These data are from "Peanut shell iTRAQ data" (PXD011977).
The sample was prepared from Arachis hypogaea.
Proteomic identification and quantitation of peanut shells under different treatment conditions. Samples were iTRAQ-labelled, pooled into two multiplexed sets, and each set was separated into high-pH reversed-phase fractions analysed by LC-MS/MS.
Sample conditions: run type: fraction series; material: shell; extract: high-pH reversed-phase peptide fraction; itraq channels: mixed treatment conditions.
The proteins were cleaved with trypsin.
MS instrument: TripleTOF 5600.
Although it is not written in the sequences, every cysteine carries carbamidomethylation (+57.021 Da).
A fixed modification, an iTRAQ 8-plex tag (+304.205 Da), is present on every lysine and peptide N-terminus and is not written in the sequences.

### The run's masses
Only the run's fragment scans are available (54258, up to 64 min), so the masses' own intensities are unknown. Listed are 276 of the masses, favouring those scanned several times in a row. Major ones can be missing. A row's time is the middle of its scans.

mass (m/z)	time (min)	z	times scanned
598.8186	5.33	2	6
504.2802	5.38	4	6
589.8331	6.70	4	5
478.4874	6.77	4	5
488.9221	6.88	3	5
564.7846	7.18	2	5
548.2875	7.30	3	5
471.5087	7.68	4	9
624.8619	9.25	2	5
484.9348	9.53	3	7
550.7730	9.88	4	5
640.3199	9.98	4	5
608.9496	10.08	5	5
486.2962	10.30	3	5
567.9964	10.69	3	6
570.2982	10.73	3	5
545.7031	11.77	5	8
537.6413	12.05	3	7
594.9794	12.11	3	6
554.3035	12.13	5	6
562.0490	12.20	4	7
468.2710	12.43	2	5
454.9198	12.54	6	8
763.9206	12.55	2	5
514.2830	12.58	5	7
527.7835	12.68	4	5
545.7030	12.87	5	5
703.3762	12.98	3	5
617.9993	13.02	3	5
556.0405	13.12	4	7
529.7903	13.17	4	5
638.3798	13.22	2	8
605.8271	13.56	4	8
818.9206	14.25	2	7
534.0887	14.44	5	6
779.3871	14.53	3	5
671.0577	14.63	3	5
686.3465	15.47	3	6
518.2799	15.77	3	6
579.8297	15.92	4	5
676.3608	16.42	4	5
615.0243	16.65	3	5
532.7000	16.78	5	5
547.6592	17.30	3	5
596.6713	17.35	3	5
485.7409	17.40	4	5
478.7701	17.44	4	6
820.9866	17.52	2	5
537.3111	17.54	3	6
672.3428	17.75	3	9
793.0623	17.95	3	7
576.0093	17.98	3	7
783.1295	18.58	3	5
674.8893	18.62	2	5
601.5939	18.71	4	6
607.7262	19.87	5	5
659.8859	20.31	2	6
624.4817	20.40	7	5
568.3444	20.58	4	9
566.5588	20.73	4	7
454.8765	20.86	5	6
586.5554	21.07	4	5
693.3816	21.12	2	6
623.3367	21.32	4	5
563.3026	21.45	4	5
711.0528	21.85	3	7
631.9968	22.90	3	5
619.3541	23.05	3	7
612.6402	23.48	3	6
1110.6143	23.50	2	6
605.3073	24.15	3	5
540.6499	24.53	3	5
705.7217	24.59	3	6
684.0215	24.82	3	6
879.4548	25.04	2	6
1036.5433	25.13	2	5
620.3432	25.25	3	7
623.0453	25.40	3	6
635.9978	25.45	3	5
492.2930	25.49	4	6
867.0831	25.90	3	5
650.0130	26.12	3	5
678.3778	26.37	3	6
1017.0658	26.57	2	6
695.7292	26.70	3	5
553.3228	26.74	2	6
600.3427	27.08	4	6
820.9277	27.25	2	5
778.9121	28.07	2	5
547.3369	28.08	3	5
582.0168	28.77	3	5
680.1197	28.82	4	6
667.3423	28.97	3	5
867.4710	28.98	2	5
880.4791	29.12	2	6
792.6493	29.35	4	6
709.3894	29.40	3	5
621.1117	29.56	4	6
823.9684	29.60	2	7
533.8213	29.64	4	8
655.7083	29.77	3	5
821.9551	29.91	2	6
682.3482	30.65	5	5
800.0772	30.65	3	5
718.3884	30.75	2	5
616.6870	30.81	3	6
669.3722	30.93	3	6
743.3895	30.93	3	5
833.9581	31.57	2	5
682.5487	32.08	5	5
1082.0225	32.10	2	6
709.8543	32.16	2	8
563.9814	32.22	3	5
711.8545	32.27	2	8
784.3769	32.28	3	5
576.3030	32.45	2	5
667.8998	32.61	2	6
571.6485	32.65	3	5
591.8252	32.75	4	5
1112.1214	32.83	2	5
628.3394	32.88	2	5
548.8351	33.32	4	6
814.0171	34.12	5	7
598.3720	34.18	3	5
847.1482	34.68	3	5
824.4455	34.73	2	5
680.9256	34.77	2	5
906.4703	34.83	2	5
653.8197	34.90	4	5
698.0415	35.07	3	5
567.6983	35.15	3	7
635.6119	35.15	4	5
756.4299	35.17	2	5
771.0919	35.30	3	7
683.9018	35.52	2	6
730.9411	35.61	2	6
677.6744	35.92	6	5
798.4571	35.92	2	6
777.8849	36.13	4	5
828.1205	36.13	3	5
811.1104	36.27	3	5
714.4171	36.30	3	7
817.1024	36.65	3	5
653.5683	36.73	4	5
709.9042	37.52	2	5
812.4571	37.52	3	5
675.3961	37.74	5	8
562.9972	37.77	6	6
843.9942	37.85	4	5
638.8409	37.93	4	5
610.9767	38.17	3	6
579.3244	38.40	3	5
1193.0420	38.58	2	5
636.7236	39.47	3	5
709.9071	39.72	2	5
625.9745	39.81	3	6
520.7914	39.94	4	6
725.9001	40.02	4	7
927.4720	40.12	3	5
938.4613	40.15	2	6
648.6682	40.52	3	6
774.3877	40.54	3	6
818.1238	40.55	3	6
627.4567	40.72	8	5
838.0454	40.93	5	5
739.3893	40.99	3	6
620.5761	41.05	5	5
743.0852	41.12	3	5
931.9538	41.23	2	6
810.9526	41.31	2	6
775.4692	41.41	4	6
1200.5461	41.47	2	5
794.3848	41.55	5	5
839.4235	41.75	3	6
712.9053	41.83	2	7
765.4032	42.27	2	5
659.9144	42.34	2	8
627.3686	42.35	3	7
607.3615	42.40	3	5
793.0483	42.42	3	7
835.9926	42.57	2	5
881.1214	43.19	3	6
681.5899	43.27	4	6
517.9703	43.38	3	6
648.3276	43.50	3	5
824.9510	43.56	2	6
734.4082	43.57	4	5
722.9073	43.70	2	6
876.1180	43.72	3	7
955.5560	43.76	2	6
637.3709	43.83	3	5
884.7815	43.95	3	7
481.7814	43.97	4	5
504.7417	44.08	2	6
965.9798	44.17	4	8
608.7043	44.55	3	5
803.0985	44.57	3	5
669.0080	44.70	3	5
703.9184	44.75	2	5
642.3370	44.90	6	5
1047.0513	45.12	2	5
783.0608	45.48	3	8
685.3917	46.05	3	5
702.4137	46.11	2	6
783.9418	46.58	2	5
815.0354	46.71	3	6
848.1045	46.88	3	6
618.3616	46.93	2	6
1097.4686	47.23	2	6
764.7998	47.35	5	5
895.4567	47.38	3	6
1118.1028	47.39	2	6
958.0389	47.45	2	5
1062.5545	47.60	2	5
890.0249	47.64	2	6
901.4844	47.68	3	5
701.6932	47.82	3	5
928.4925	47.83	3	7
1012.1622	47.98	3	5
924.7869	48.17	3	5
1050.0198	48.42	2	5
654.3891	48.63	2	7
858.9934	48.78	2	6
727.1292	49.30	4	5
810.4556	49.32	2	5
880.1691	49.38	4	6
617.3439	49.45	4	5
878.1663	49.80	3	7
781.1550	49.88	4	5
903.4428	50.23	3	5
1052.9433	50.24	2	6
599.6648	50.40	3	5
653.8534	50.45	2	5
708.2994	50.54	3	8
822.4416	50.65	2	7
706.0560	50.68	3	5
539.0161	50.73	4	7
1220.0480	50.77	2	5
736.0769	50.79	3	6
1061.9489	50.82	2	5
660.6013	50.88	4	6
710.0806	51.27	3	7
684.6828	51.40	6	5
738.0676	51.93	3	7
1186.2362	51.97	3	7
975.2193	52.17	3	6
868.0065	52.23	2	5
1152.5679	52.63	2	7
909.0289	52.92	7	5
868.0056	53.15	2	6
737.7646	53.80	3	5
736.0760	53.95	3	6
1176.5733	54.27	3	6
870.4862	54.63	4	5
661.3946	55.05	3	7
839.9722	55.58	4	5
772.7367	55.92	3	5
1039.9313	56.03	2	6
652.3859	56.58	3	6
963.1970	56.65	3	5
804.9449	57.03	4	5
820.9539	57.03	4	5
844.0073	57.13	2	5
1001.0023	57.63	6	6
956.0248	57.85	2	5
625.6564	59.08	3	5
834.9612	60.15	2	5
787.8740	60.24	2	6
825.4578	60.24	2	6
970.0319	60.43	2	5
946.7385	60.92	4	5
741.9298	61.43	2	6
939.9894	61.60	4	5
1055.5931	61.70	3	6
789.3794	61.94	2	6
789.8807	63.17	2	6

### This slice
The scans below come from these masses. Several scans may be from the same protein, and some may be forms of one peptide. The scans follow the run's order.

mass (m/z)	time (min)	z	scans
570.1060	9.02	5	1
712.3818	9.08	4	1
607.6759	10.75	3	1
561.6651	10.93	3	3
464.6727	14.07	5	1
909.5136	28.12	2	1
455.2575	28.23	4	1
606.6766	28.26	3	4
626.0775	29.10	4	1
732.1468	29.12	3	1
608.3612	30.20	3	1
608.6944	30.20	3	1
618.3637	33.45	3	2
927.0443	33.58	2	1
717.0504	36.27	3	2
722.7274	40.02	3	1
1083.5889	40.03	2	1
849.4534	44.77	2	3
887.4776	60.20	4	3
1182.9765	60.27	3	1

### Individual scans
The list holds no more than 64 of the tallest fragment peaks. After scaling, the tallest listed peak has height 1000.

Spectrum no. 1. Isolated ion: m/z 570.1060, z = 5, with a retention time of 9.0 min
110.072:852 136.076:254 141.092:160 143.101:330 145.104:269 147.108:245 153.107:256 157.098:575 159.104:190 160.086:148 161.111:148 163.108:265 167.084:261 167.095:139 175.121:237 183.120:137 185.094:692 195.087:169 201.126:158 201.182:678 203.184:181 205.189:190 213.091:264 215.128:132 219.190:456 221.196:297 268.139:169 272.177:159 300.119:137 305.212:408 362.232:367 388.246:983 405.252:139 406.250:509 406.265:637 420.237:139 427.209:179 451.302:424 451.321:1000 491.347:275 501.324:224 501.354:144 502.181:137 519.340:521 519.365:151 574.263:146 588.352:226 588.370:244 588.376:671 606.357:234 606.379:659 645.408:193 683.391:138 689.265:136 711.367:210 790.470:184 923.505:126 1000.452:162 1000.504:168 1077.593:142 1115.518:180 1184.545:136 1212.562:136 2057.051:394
Top candidate: TLSPSPDSSDQRPTVEVTGHK
Probability: 0.90
Ion assignments: 451.321 = y1, 588.376 = y2, 645.408 = y3, 2057.051 = y16, 406.265 = b1, 519.340 = b2, 606.379 = b3, 790.470 = b5, 588.370 = b3-H2O, 491.347 = a2, 300.119 = int(SPD), 502.181 = int(PDSSD), 110.072 = immonium H, 305.212 = whole tag

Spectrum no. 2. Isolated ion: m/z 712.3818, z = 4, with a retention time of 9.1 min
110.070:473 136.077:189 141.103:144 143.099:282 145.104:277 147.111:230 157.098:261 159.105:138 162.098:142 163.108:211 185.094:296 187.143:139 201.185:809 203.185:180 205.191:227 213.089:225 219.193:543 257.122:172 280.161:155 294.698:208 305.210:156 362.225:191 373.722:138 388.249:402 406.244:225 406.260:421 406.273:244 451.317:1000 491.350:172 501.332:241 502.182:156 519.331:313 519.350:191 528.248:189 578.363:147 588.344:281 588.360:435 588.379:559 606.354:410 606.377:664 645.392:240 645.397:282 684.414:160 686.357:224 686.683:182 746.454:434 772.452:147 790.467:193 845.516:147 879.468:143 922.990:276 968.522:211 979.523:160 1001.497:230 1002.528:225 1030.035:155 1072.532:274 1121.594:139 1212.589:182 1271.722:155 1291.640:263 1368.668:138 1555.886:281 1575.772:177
The same neutral mass as scan 1, at another charge and at about the same time. Shared peaks include scan 1's b1, b2, b3, b5, y1, y2 and y3.
Top candidate: TLSPSPDSSDQRPTVEVTGHK
Probability: 0.99
Ion assignments: 451.317 = y1, 588.379 = y2, 294.698 = y2++, 645.397 = y3, 746.454 = y4, 373.722 = y4++, 845.516 = y5, 1271.722 = y9, 1555.886 = y11, 879.468 = y13++, 922.990 = y14++, 686.357 = y16+++, 1072.532 = y17++, 406.260 = b1, 519.350 = b2, 606.377 = b3, 790.467 = b5, 1002.528 = b7, 1291.640 = b10, 1575.772 = b12, 1001.497 = b16++, 501.332 = b2-H2O, 588.360 = b3-H2O, 772.452 = b5-H2O, 491.350 = a2, 157.098 = int(SP-CO), 185.094 = int(SP), 213.089 = int(PD), 110.070 = immonium H, 305.210 = whole tag

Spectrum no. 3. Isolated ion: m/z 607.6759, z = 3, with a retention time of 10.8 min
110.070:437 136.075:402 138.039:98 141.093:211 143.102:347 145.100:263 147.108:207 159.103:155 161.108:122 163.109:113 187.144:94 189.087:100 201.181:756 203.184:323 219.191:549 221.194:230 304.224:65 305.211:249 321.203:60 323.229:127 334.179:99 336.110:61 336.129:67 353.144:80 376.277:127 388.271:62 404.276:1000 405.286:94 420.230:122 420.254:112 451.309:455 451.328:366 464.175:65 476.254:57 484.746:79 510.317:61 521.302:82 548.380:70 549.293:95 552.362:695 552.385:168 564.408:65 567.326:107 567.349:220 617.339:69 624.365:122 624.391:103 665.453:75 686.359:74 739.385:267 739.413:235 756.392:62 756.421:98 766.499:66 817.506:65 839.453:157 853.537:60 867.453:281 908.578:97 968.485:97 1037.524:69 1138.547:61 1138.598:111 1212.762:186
Top candidate: VYGDQTSTITK
Probability: 0.99
Ion assignments: 451.309 = y1, 552.362 = y2, 665.453 = y3, 766.499 = y4, 853.537 = y5, 404.276 = b1, 567.349 = b2, 624.365 = b3, 739.385 = b4, 867.453 = b5, 968.485 = b6, 1037.524 = b7-H2O, 1138.547 = b8-H2O, 839.453 = a5, 464.175 = int(YGDQ), 136.075 = immonium Y, 305.211 = whole tag

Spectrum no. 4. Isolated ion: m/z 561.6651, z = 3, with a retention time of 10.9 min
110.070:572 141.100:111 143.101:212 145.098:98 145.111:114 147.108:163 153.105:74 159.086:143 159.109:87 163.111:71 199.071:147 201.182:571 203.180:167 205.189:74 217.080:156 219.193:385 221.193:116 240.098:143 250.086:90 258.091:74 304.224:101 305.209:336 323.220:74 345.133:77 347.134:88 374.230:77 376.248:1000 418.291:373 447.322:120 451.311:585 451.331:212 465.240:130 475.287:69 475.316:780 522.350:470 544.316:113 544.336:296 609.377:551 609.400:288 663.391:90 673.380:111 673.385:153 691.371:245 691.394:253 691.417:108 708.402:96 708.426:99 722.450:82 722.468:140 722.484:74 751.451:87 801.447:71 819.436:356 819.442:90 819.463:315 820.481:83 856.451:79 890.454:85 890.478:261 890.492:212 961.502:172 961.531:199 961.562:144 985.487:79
Top candidate: AVSEQAALSAK
Probability: 0.99
Ion assignments: 451.311 = y1, 522.350 = y2, 609.377 = y3, 722.468 = y4, 376.248 = b1, 475.316 = b2, 691.394 = b4, 819.442 = b5, 890.492 = b6, 961.531 = b7, 544.336 = b3-H2O, 673.380 = b4-H2O, 801.447 = b5-H2O, 447.322 = a2, 663.391 = a4, 305.209 = whole tag

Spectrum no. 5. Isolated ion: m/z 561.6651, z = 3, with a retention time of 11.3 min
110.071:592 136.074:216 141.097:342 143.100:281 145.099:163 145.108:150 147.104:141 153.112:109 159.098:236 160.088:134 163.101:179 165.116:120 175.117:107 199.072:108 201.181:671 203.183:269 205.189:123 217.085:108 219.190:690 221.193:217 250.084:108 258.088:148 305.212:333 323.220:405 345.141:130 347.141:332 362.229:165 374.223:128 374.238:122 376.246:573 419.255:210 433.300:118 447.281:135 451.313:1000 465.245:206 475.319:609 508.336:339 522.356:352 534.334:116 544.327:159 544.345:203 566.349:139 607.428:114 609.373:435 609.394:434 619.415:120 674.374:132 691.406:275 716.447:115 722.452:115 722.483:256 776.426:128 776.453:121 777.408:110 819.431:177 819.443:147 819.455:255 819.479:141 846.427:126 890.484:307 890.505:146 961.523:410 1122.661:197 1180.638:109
Same precursor as scan 4 and at about the same time. Recurring here: that scan's b2, b4, b5, b6, b7, y1, y2 and y4.
Top candidate: AVSEQAALSAK
Probability: 0.99
Ion assignments: 451.313 = y1, 522.356 = y2, 609.394 = y3, 722.483 = y4, 376.246 = b1, 475.319 = b2, 691.406 = b4, 819.455 = b5, 890.484 = b6, 961.523 = b7, 544.345 = b3-H2O, 345.141 = int(SEQ), 305.212 = whole tag

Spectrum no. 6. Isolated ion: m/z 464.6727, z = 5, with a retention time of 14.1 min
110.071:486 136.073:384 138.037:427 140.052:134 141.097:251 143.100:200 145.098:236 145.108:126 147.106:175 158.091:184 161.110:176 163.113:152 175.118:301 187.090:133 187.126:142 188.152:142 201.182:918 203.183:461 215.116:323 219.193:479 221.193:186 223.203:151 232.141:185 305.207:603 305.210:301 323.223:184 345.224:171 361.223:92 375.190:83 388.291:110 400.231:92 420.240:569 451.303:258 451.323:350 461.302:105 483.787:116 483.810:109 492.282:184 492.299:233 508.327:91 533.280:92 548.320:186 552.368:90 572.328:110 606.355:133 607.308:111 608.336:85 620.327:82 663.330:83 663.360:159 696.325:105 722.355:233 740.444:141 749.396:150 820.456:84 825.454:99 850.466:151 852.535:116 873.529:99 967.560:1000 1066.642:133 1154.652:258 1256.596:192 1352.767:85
Top candidate: DKDVVKDDFIGR
Probability: 0.99
Ion assignments: 175.118 = y1, 232.141 = y2, 345.224 = y3, 492.299 = y4, 607.308 = y5, 722.355 = y6, 1154.652 = y7, 1352.767 = y9, 420.240 = b1, 852.535 = b2, 967.560 = b3, 1066.642 = b4, 158.091 = y1-NH3, 215.116 = y2-NH3, 663.360 = int(KDD), 305.210 = whole tag

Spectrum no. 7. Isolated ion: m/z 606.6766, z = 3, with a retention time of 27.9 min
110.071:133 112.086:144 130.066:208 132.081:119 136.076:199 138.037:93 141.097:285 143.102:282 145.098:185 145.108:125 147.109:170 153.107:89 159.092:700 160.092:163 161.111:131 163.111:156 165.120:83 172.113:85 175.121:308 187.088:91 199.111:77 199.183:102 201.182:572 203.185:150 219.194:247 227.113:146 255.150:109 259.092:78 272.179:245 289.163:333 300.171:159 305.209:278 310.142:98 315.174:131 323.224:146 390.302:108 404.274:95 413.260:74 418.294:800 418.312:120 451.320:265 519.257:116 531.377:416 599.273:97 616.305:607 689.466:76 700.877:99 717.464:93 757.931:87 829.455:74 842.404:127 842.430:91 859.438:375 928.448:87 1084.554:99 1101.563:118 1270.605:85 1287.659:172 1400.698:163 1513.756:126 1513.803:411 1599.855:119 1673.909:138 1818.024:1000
Top candidate: LIWLESRPTEGGR
Probability: 0.99
Ion assignments: 175.121 = y1, 289.163 = y3, 519.257 = y5, 616.305 = y6, 859.438 = y8, 1101.563 = y10, 1287.659 = y11, 700.877 = y12++, 418.294 = b1, 531.377 = b2, 717.464 = b3, 599.273 = y6-NH3, 842.404 = y8-NH3, 1084.554 = y10-NH3, 1270.605 = y11-NH3, 390.302 = a1, 689.466 = a3, 1818.024 = p, 413.260 = int(IWL), 112.086 = immonium R-NH3, 159.092 = immonium W

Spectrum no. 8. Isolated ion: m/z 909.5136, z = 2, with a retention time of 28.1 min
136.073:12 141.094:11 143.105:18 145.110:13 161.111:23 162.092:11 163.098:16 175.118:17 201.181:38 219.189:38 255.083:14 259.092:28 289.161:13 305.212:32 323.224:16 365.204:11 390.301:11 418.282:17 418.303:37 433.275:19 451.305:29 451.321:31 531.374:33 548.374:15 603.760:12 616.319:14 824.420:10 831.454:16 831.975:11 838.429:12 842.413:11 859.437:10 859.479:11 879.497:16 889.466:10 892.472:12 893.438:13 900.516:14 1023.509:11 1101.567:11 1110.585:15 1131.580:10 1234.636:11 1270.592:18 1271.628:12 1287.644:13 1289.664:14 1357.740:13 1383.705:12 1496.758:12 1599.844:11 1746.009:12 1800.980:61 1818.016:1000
The same neutral mass as scan 7, in a different charge state and at about the same time. Recurring here: scan 7's b1, b2, y1, y3, y8, y10 and y11.
Top candidate: LIWLESRPTEGGR
Probability: 0.90
Ion assignments: 175.118 = y1, 289.161 = y3, 859.437 = y8, 1101.567 = y10, 1287.644 = y11, 418.303 = b1, 531.374 = b2, 842.413 = y8-NH3, 1383.705 = y12-NH3, 390.301 = a1, 900.516 = p-H2O++, 1818.016 = p, 305.212 = whole tag

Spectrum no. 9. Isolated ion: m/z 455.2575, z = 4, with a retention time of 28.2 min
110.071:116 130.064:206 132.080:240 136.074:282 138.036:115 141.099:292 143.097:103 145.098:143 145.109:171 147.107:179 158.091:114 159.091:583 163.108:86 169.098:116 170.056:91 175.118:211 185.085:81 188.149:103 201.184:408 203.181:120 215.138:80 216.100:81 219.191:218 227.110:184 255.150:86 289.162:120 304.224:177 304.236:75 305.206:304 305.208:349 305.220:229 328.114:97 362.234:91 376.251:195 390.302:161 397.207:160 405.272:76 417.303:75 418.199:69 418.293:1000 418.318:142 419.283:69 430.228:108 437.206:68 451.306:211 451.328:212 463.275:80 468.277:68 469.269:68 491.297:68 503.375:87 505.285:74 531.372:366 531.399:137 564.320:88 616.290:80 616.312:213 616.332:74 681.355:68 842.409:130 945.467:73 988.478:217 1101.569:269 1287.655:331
Same neutral mass as scan 7, at another charge and at about the same time. Recurring here: scan 7's b1, b2, y1, y3, y6, y10 and y11.
Top candidate: LIWLESRPTEGGR
Probability: 0.99
Ion assignments: 175.118 = y1, 289.162 = y3, 418.199 = y4, 616.312 = y6, 430.228 = y8++, 988.478 = y9, 1101.569 = y10, 1287.655 = y11, 418.293 = b1, 531.372 = b2, 158.091 = y1-NH3, 842.409 = y8-NH3, 390.302 = a1, 159.091 = immonium W

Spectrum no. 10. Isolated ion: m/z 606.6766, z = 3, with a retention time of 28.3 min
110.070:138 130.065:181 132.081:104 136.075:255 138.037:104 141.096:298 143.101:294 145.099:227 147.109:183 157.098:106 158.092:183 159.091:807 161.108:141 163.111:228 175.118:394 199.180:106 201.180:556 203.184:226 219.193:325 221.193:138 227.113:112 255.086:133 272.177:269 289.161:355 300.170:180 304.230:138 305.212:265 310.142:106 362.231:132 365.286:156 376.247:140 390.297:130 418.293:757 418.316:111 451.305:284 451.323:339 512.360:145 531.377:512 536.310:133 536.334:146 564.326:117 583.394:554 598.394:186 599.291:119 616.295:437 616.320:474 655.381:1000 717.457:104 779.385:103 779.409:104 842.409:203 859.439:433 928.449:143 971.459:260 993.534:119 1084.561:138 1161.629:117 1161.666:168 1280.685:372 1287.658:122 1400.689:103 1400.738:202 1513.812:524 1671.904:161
The same precursor as scan 7 and at about the same time. Shared peaks include that scan's b1, b2, b3, y1, y3, y6, y8 and y11.
Top candidate: LIWLESRPTEGGR
Probability: 0.99
Ion assignments: 175.118 = y1, 289.161 = y3, 616.295 = y6, 859.439 = y8, 1287.658 = y11, 1400.738 = y12, 418.293 = b1, 531.377 = b2, 717.457 = b3, 158.092 = y1-NH3, 842.409 = y8-NH3, 971.459 = y9-NH3, 390.297 = a1, 159.091 = immonium W, 305.212 = whole tag

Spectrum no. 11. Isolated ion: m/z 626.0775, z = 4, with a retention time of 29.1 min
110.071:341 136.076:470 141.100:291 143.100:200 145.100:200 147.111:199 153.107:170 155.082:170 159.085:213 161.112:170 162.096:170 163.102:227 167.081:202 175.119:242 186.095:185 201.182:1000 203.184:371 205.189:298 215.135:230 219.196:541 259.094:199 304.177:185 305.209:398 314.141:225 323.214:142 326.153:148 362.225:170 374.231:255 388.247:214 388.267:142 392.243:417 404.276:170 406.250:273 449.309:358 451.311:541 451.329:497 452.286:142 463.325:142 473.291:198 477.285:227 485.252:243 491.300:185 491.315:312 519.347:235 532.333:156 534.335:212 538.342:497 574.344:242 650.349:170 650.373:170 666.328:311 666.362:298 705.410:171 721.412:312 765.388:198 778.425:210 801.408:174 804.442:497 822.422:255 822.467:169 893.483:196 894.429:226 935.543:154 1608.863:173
Top candidate: SSGGMGGPGGPGFPLAFGQSK
Probability: 0.60
Ion assignments: 451.311 = y1, 538.342 = y2, 362.225 = y4++, 392.243 = b1, 705.410 = y4-H2O

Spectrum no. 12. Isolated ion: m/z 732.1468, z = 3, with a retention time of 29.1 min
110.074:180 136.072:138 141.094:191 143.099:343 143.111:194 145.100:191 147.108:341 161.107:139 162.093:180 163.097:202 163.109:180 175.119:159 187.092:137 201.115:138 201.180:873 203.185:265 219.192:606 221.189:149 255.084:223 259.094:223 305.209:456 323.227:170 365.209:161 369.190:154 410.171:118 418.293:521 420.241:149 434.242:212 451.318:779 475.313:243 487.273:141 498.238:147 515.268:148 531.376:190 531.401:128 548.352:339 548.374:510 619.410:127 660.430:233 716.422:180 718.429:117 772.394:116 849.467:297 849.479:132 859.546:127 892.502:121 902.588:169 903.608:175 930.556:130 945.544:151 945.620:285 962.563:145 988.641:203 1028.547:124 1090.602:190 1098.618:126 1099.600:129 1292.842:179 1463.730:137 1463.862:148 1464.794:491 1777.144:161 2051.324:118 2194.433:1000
Top candidate: LLEISKPLQIK
Probability: 0.90
Ion assignments: 451.318 = y1, 902.588 = y5, 1777.144 = y10, 418.293 = b1, 531.376 = b2, 660.430 = b3, 1292.842 = b6, 2194.433 = p

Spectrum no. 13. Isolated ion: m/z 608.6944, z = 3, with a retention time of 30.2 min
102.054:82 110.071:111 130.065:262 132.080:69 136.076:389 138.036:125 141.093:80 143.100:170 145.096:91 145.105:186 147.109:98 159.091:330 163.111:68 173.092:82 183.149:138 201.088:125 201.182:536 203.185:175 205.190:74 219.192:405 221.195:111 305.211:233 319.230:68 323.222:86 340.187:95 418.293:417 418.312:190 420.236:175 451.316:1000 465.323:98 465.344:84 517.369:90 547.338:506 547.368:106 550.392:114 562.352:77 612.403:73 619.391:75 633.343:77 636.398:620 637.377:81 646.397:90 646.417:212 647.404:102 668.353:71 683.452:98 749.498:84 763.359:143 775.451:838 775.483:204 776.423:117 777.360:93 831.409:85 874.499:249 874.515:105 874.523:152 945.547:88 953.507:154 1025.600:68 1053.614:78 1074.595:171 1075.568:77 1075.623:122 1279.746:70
Top candidate: LEVEVAELGQK isolated at M+1
Probability: 0.99
Ion assignments: 451.316 = y1, 636.398 = y3, 418.293 = b1, 547.338 = b2, 775.451 = b4, 874.515 = b5, 945.547 = b6, 1074.595 = b7, 562.352 = y2-NH3, 102.054 = immonium E, 305.211 = whole tag

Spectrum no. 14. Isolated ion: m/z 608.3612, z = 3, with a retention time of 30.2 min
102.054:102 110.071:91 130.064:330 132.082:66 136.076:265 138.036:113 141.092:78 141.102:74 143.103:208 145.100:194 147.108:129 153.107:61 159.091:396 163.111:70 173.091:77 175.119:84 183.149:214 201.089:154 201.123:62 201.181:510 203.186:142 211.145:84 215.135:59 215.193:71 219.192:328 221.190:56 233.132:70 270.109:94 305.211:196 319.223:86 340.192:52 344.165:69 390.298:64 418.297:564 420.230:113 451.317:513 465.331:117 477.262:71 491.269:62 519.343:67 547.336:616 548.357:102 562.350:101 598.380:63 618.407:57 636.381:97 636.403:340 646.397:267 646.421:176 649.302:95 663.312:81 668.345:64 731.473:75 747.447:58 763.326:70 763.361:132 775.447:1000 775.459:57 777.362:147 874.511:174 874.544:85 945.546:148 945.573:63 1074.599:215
Top candidate: LEVEVAELGQK
Probability: 0.99
Ion assignments: 451.317 = y1, 636.403 = y3, 418.297 = b1, 547.336 = b2, 646.397 = b3, 775.447 = b4, 874.511 = b5, 945.546 = b6, 1074.599 = b7, 562.350 = y2-NH3, 731.473 = y4-H2O, 390.298 = a1, 519.343 = a2, 618.407 = a3, 747.447 = a4, 102.054 = immonium E, 305.211 = whole tag

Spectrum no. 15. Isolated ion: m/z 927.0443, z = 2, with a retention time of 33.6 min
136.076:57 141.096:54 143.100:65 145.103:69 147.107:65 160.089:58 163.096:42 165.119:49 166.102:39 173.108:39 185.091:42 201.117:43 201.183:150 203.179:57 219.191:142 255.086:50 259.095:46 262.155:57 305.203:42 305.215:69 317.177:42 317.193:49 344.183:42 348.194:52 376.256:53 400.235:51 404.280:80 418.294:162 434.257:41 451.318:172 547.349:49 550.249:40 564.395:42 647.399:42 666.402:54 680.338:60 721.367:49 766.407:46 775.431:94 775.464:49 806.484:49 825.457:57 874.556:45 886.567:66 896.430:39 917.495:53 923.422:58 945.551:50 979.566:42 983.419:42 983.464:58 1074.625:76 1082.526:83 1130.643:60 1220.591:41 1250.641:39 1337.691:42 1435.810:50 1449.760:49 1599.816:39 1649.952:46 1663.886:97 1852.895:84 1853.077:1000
Top candidate: LEVEVAELSQK
Probability: 0.90
Ion assignments: 451.318 = y1, 666.402 = y3, 979.566 = y6, 1435.810 = y10, 418.294 = b1, 547.349 = b2, 775.464 = b4, 945.551 = b6, 1853.077 = p

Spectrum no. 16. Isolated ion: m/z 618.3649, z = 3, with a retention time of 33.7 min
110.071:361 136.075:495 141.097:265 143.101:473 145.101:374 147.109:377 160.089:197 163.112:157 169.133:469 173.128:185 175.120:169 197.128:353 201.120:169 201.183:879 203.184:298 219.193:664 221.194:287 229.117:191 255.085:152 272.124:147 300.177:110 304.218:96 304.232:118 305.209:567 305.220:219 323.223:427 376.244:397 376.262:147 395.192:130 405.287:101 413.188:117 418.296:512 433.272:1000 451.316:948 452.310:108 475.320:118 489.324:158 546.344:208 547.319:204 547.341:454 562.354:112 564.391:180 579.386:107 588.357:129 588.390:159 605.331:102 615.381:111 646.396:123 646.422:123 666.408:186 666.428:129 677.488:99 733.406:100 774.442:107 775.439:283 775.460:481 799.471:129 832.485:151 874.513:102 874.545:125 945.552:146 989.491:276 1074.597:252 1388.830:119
Same neutral mass as scan 15, in a different charge state and at about the same time. Shared peaks include that scan's b1, b2, b4, b6, y1 and y3.
Top candidate: LEVEVAELSQK
Probability: 0.99
Ion assignments: 451.316 = y1, 579.386 = y2, 666.408 = y3, 418.296 = b1, 547.341 = b2, 646.396 = b3, 775.460 = b4, 874.513 = b5, 945.552 = b6, 1074.597 = b7, 562.354 = y2-NH3

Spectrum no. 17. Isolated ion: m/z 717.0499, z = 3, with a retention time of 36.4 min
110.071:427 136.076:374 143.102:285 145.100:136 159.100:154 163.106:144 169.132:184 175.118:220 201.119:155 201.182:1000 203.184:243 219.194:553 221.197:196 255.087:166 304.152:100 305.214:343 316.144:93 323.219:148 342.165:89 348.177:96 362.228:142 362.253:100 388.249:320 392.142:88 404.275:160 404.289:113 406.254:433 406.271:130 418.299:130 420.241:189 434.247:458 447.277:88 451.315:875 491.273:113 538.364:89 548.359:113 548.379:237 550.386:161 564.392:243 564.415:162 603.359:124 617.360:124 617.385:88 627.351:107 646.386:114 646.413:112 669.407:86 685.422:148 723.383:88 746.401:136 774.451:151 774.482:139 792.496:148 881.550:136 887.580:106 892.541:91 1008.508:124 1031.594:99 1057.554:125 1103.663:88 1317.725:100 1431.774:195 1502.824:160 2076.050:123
Top candidate: TPNEFDSFEDVLK
Probability: 0.80
Ion assignments: 451.315 = y1, 564.392 = y2, 406.254 = b1, 617.360 = b3, 746.401 = b4, 1008.508 = b6, 305.214 = whole tag

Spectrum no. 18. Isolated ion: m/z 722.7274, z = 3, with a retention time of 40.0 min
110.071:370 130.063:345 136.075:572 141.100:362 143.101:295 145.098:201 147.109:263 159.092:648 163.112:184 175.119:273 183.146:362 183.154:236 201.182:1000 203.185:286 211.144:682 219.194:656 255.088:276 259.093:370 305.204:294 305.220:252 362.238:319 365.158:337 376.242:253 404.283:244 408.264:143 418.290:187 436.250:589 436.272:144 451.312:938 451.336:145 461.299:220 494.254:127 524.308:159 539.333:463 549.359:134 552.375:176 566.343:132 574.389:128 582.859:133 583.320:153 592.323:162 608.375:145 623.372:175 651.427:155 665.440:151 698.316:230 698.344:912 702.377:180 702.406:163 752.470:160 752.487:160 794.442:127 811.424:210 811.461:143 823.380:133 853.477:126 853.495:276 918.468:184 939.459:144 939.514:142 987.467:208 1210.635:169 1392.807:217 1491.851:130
Top candidate: MFDIQTSTWSTLK
Probability: 0.99
Ion assignments: 451.312 = y1, 665.440 = y3, 752.487 = y4, 436.250 = b1, 583.320 = b2, 698.344 = b3, 811.424 = b4, 1210.635 = y8-NH3, 408.264 = a1, 159.092 = immonium W

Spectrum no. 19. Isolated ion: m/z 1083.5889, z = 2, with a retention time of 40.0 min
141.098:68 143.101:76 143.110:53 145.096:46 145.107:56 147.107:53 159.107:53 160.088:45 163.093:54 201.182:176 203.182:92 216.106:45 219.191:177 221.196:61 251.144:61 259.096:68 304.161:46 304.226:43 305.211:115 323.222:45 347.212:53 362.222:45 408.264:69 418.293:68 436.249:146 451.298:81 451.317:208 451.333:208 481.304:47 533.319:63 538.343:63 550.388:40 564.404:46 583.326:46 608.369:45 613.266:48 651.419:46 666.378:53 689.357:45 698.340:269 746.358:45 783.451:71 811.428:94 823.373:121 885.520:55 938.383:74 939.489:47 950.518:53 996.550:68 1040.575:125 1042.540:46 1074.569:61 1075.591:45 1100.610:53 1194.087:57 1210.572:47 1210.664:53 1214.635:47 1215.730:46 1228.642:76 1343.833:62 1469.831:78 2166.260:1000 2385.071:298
Same neutral mass as scan 18, in a different charge state and at about the same time. The peaks in common include scan 18's b1, b2, b3, b4 and y1.
Top candidate: MFDIQTSTWSTLK
Probability: 0.99
Ion assignments: 451.317 = y1, 564.404 = y2, 436.249 = b1, 583.326 = b2, 698.340 = b3, 811.428 = b4, 939.489 = b5, 1228.642 = b8, 1210.664 = y8-NH3, 408.264 = a1, 1074.569 = p-H2O++, 305.211 = whole tag

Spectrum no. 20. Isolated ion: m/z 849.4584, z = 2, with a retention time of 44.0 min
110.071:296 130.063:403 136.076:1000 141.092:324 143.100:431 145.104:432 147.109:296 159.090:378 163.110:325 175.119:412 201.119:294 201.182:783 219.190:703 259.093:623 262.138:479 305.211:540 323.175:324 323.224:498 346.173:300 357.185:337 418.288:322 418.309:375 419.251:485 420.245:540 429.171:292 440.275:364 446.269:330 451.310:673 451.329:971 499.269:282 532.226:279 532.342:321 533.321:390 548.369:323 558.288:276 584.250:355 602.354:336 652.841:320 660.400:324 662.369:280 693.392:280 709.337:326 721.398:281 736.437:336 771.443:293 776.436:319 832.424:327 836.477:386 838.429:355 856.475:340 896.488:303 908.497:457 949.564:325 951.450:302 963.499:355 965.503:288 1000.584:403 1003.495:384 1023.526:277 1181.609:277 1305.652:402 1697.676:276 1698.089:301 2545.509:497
Top candidate: none found

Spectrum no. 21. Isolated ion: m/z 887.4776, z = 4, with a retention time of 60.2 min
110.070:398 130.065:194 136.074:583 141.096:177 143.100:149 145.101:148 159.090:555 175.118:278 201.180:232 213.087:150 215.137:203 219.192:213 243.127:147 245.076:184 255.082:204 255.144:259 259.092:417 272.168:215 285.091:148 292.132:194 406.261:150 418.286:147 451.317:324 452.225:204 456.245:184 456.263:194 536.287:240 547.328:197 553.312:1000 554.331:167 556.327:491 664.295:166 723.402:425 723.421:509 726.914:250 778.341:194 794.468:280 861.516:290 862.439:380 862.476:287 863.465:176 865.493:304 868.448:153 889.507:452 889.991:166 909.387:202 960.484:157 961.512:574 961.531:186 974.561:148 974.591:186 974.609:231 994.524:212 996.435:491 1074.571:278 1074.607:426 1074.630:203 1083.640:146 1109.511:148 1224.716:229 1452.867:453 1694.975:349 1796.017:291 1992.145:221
Top candidate: TLLNDLHILDLETLTWDEIEAAGLPPSPR
Probability: 0.99
Ion assignments: 175.118 = y1, 272.168 = y2, 456.263 = y4, 553.312 = y5, 723.421 = y7, 865.493 = y9, 994.524 = y10, 406.261 = b1, 974.591 = b6, 556.327 = b7++, 1224.716 = b8, 726.914 = b10++, 1694.975 = b12, 1796.017 = b13, 255.144 = y2-NH3, 536.287 = y5-NH3, 547.328 = b7-H2O++, 889.507 = b13-H2O++, 889.991 = b13-NH3++, 1992.145 = b15-H2O, 245.076 = int(DE), 456.245 = int(LLND), 110.070 = immonium H, 159.090 = immonium W
Likely also present: LEEGEVLYQALLSMNPDNYR/3 at m/z 886.79, with 452.225 = y3, 909.387 = y7, 961.512 = b6, 1074.607 = b7, 1109.511 = y9

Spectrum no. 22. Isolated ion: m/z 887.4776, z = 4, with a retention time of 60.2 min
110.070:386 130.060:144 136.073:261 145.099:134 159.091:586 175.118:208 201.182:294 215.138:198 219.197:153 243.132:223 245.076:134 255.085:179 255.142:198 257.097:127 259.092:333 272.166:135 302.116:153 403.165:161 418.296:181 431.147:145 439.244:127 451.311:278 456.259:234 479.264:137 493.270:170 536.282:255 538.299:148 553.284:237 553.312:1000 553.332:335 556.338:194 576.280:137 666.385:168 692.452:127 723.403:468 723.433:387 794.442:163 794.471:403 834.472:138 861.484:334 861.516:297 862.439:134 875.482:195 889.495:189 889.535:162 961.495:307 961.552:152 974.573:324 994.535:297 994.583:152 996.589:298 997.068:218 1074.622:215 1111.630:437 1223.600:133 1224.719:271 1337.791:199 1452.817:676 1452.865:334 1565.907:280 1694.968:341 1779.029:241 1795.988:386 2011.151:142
Same precursor as scan 21 and at about the same time. Shared peaks include that scan's b8, b12, b13, y1, y2, y4, y5 and y10.
Top candidate: TLLNDLHILDLETLTWDEIEAAGLPPSPR
Probability: 0.98
Ion assignments: 175.118 = y1, 272.166 = y2, 456.259 = y4, 553.312 = y5, 666.385 = y6, 723.403 = y7, 794.442 = y8, 994.535 = y10, 861.484 = b5, 974.573 = b6, 1111.630 = b7, 1224.719 = b8, 1337.791 = b9, 1452.817 = b10, 1565.907 = b11, 1694.968 = b12, 1795.988 = b13, 255.142 = y2-NH3, 536.282 = y5-NH3, 889.495 = b13-H2O++, 996.589 = b15-H2O++, 997.068 = b15-NH3++, 215.138 = int(TL), 243.132 = int(LE), 245.076 = int(DE), 110.070 = immonium H, 159.091 = immonium W

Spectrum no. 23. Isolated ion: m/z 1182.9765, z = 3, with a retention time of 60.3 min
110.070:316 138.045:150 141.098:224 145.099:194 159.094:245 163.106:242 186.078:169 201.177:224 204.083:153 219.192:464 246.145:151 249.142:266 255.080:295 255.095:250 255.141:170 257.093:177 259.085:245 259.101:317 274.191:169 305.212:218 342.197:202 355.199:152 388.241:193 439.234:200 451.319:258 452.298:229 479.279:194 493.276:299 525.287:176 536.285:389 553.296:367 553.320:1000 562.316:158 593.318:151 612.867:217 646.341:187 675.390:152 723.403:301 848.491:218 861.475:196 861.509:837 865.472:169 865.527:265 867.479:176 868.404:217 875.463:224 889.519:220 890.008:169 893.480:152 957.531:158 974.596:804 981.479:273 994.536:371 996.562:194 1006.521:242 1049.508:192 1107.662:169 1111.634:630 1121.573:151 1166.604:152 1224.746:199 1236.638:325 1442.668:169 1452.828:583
The same neutral mass as scan 21, at another charge and at about the same time. Recurring here: that scan's b6, y5, y7 and y10.
Top candidate: TLLNDLHILDLETLTWDEIEAAGLPPSPR
Probability: 0.90
Ion assignments: 553.320 = y5, 723.403 = y7, 865.472 = y9, 994.536 = y10, 1236.638 = y12, 861.509 = b5, 974.596 = b6, 1111.634 = b7, 1224.746 = b8, 612.867 = b8++, 1452.828 = b10, 255.141 = y2-NH3, 439.234 = y4-NH3, 536.285 = y5-NH3, 889.519 = b13-H2O++, 890.008 = b13-NH3++, 996.562 = b15-H2O++, 110.070 = immonium H, 159.094 = immonium W, 305.212 = whole tag

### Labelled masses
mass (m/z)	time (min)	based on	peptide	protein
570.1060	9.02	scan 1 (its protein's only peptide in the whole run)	TLSPSPDSSDQRPTVEVTGHK	Exosome complex component (A0A444XNT4) (rests on one peptide)
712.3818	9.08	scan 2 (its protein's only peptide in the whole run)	TLSPSPDSSDQRPTVEVTGHK	Exosome complex component (A0A444XNT4) (rests on one peptide)
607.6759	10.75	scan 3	VYGDQTSTITK	Lipoxygenase (A0A444XLJ3)
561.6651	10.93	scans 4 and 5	AVSEQAALSAK	ACB domain-containing protein (A0A445BKI9)
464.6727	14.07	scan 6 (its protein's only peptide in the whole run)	DKDVVKDDFIGR	C2 domain-containing protein (A0A445ECN7) (rests on one peptide)
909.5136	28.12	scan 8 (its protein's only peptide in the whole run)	LIWLESRPTEGGR	Peptidase S9 prolyl oligopeptidase catalytic domain-containing protein (A0A445APC2) (rests on one peptide)
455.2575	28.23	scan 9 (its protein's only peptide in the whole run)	LIWLESRPTEGGR	Peptidase S9 prolyl oligopeptidase catalytic domain-containing protein (A0A445APC2) (rests on one peptide)
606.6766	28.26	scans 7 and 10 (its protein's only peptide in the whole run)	LIWLESRPTEGGR	Peptidase S9 prolyl oligopeptidase catalytic domain-containing protein (A0A445APC2) (rests on one peptide)
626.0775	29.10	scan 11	SSGGMGGPGGPGFPLAFGQSK (uncertain)	AAA+ ATPase domain-containing protein (A0A444ZH09), if the peptide is right
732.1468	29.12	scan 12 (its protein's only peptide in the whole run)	LLEISKPLQIK	glutathione transferase (A0A444ZV31) (rests on one peptide)
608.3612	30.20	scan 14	LEVEVAELGQK	ACB domain-containing protein (A0A445BKI9)
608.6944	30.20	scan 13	LEVEVAELGQK isolated at M+1	ACB domain-containing protein (A0A445BKI9)
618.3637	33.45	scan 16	LEVEVAELSQK	ACB domain-containing protein (A0A445CNH9)
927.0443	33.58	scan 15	LEVEVAELSQK	ACB domain-containing protein (A0A445CNH9)
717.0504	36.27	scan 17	TPNEFDSFEDVLK (uncertain)	Lipoxygenase (A0A444XLJ3), if the peptide is right
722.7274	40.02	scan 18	MFDIQTSTWSTLK	ACB domain-containing protein (A0A445CNH9)
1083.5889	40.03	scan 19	MFDIQTSTWSTLK	ACB domain-containing protein (A0A445CNH9)
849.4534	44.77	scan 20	unassigned	-
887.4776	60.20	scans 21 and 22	TLLNDLHILDLETLTWDEIEAAGLPPSPR	ACB domain-containing protein (A0A445BKI9)
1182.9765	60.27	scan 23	TLLNDLHILDLETLTWDEIEAAGLPPSPR	ACB domain-containing protein (A0A445BKI9)

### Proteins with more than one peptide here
- Scans 4, 5, 13, 14, 21, 22 and 23: 3 peptides of ACB domain-containing protein (Ahy_A09g044692, A0A445BKI9). These scans cover residues 321-349, 607-617 and 636-646 of its 670 residues.
- Scans 15, 16, 18 and 19: 2 peptides of ACB domain-containing protein (Ahy_A06g027387, A0A445CNH9). These scans cover residues 270-282 and 600-610 of its 661 residues.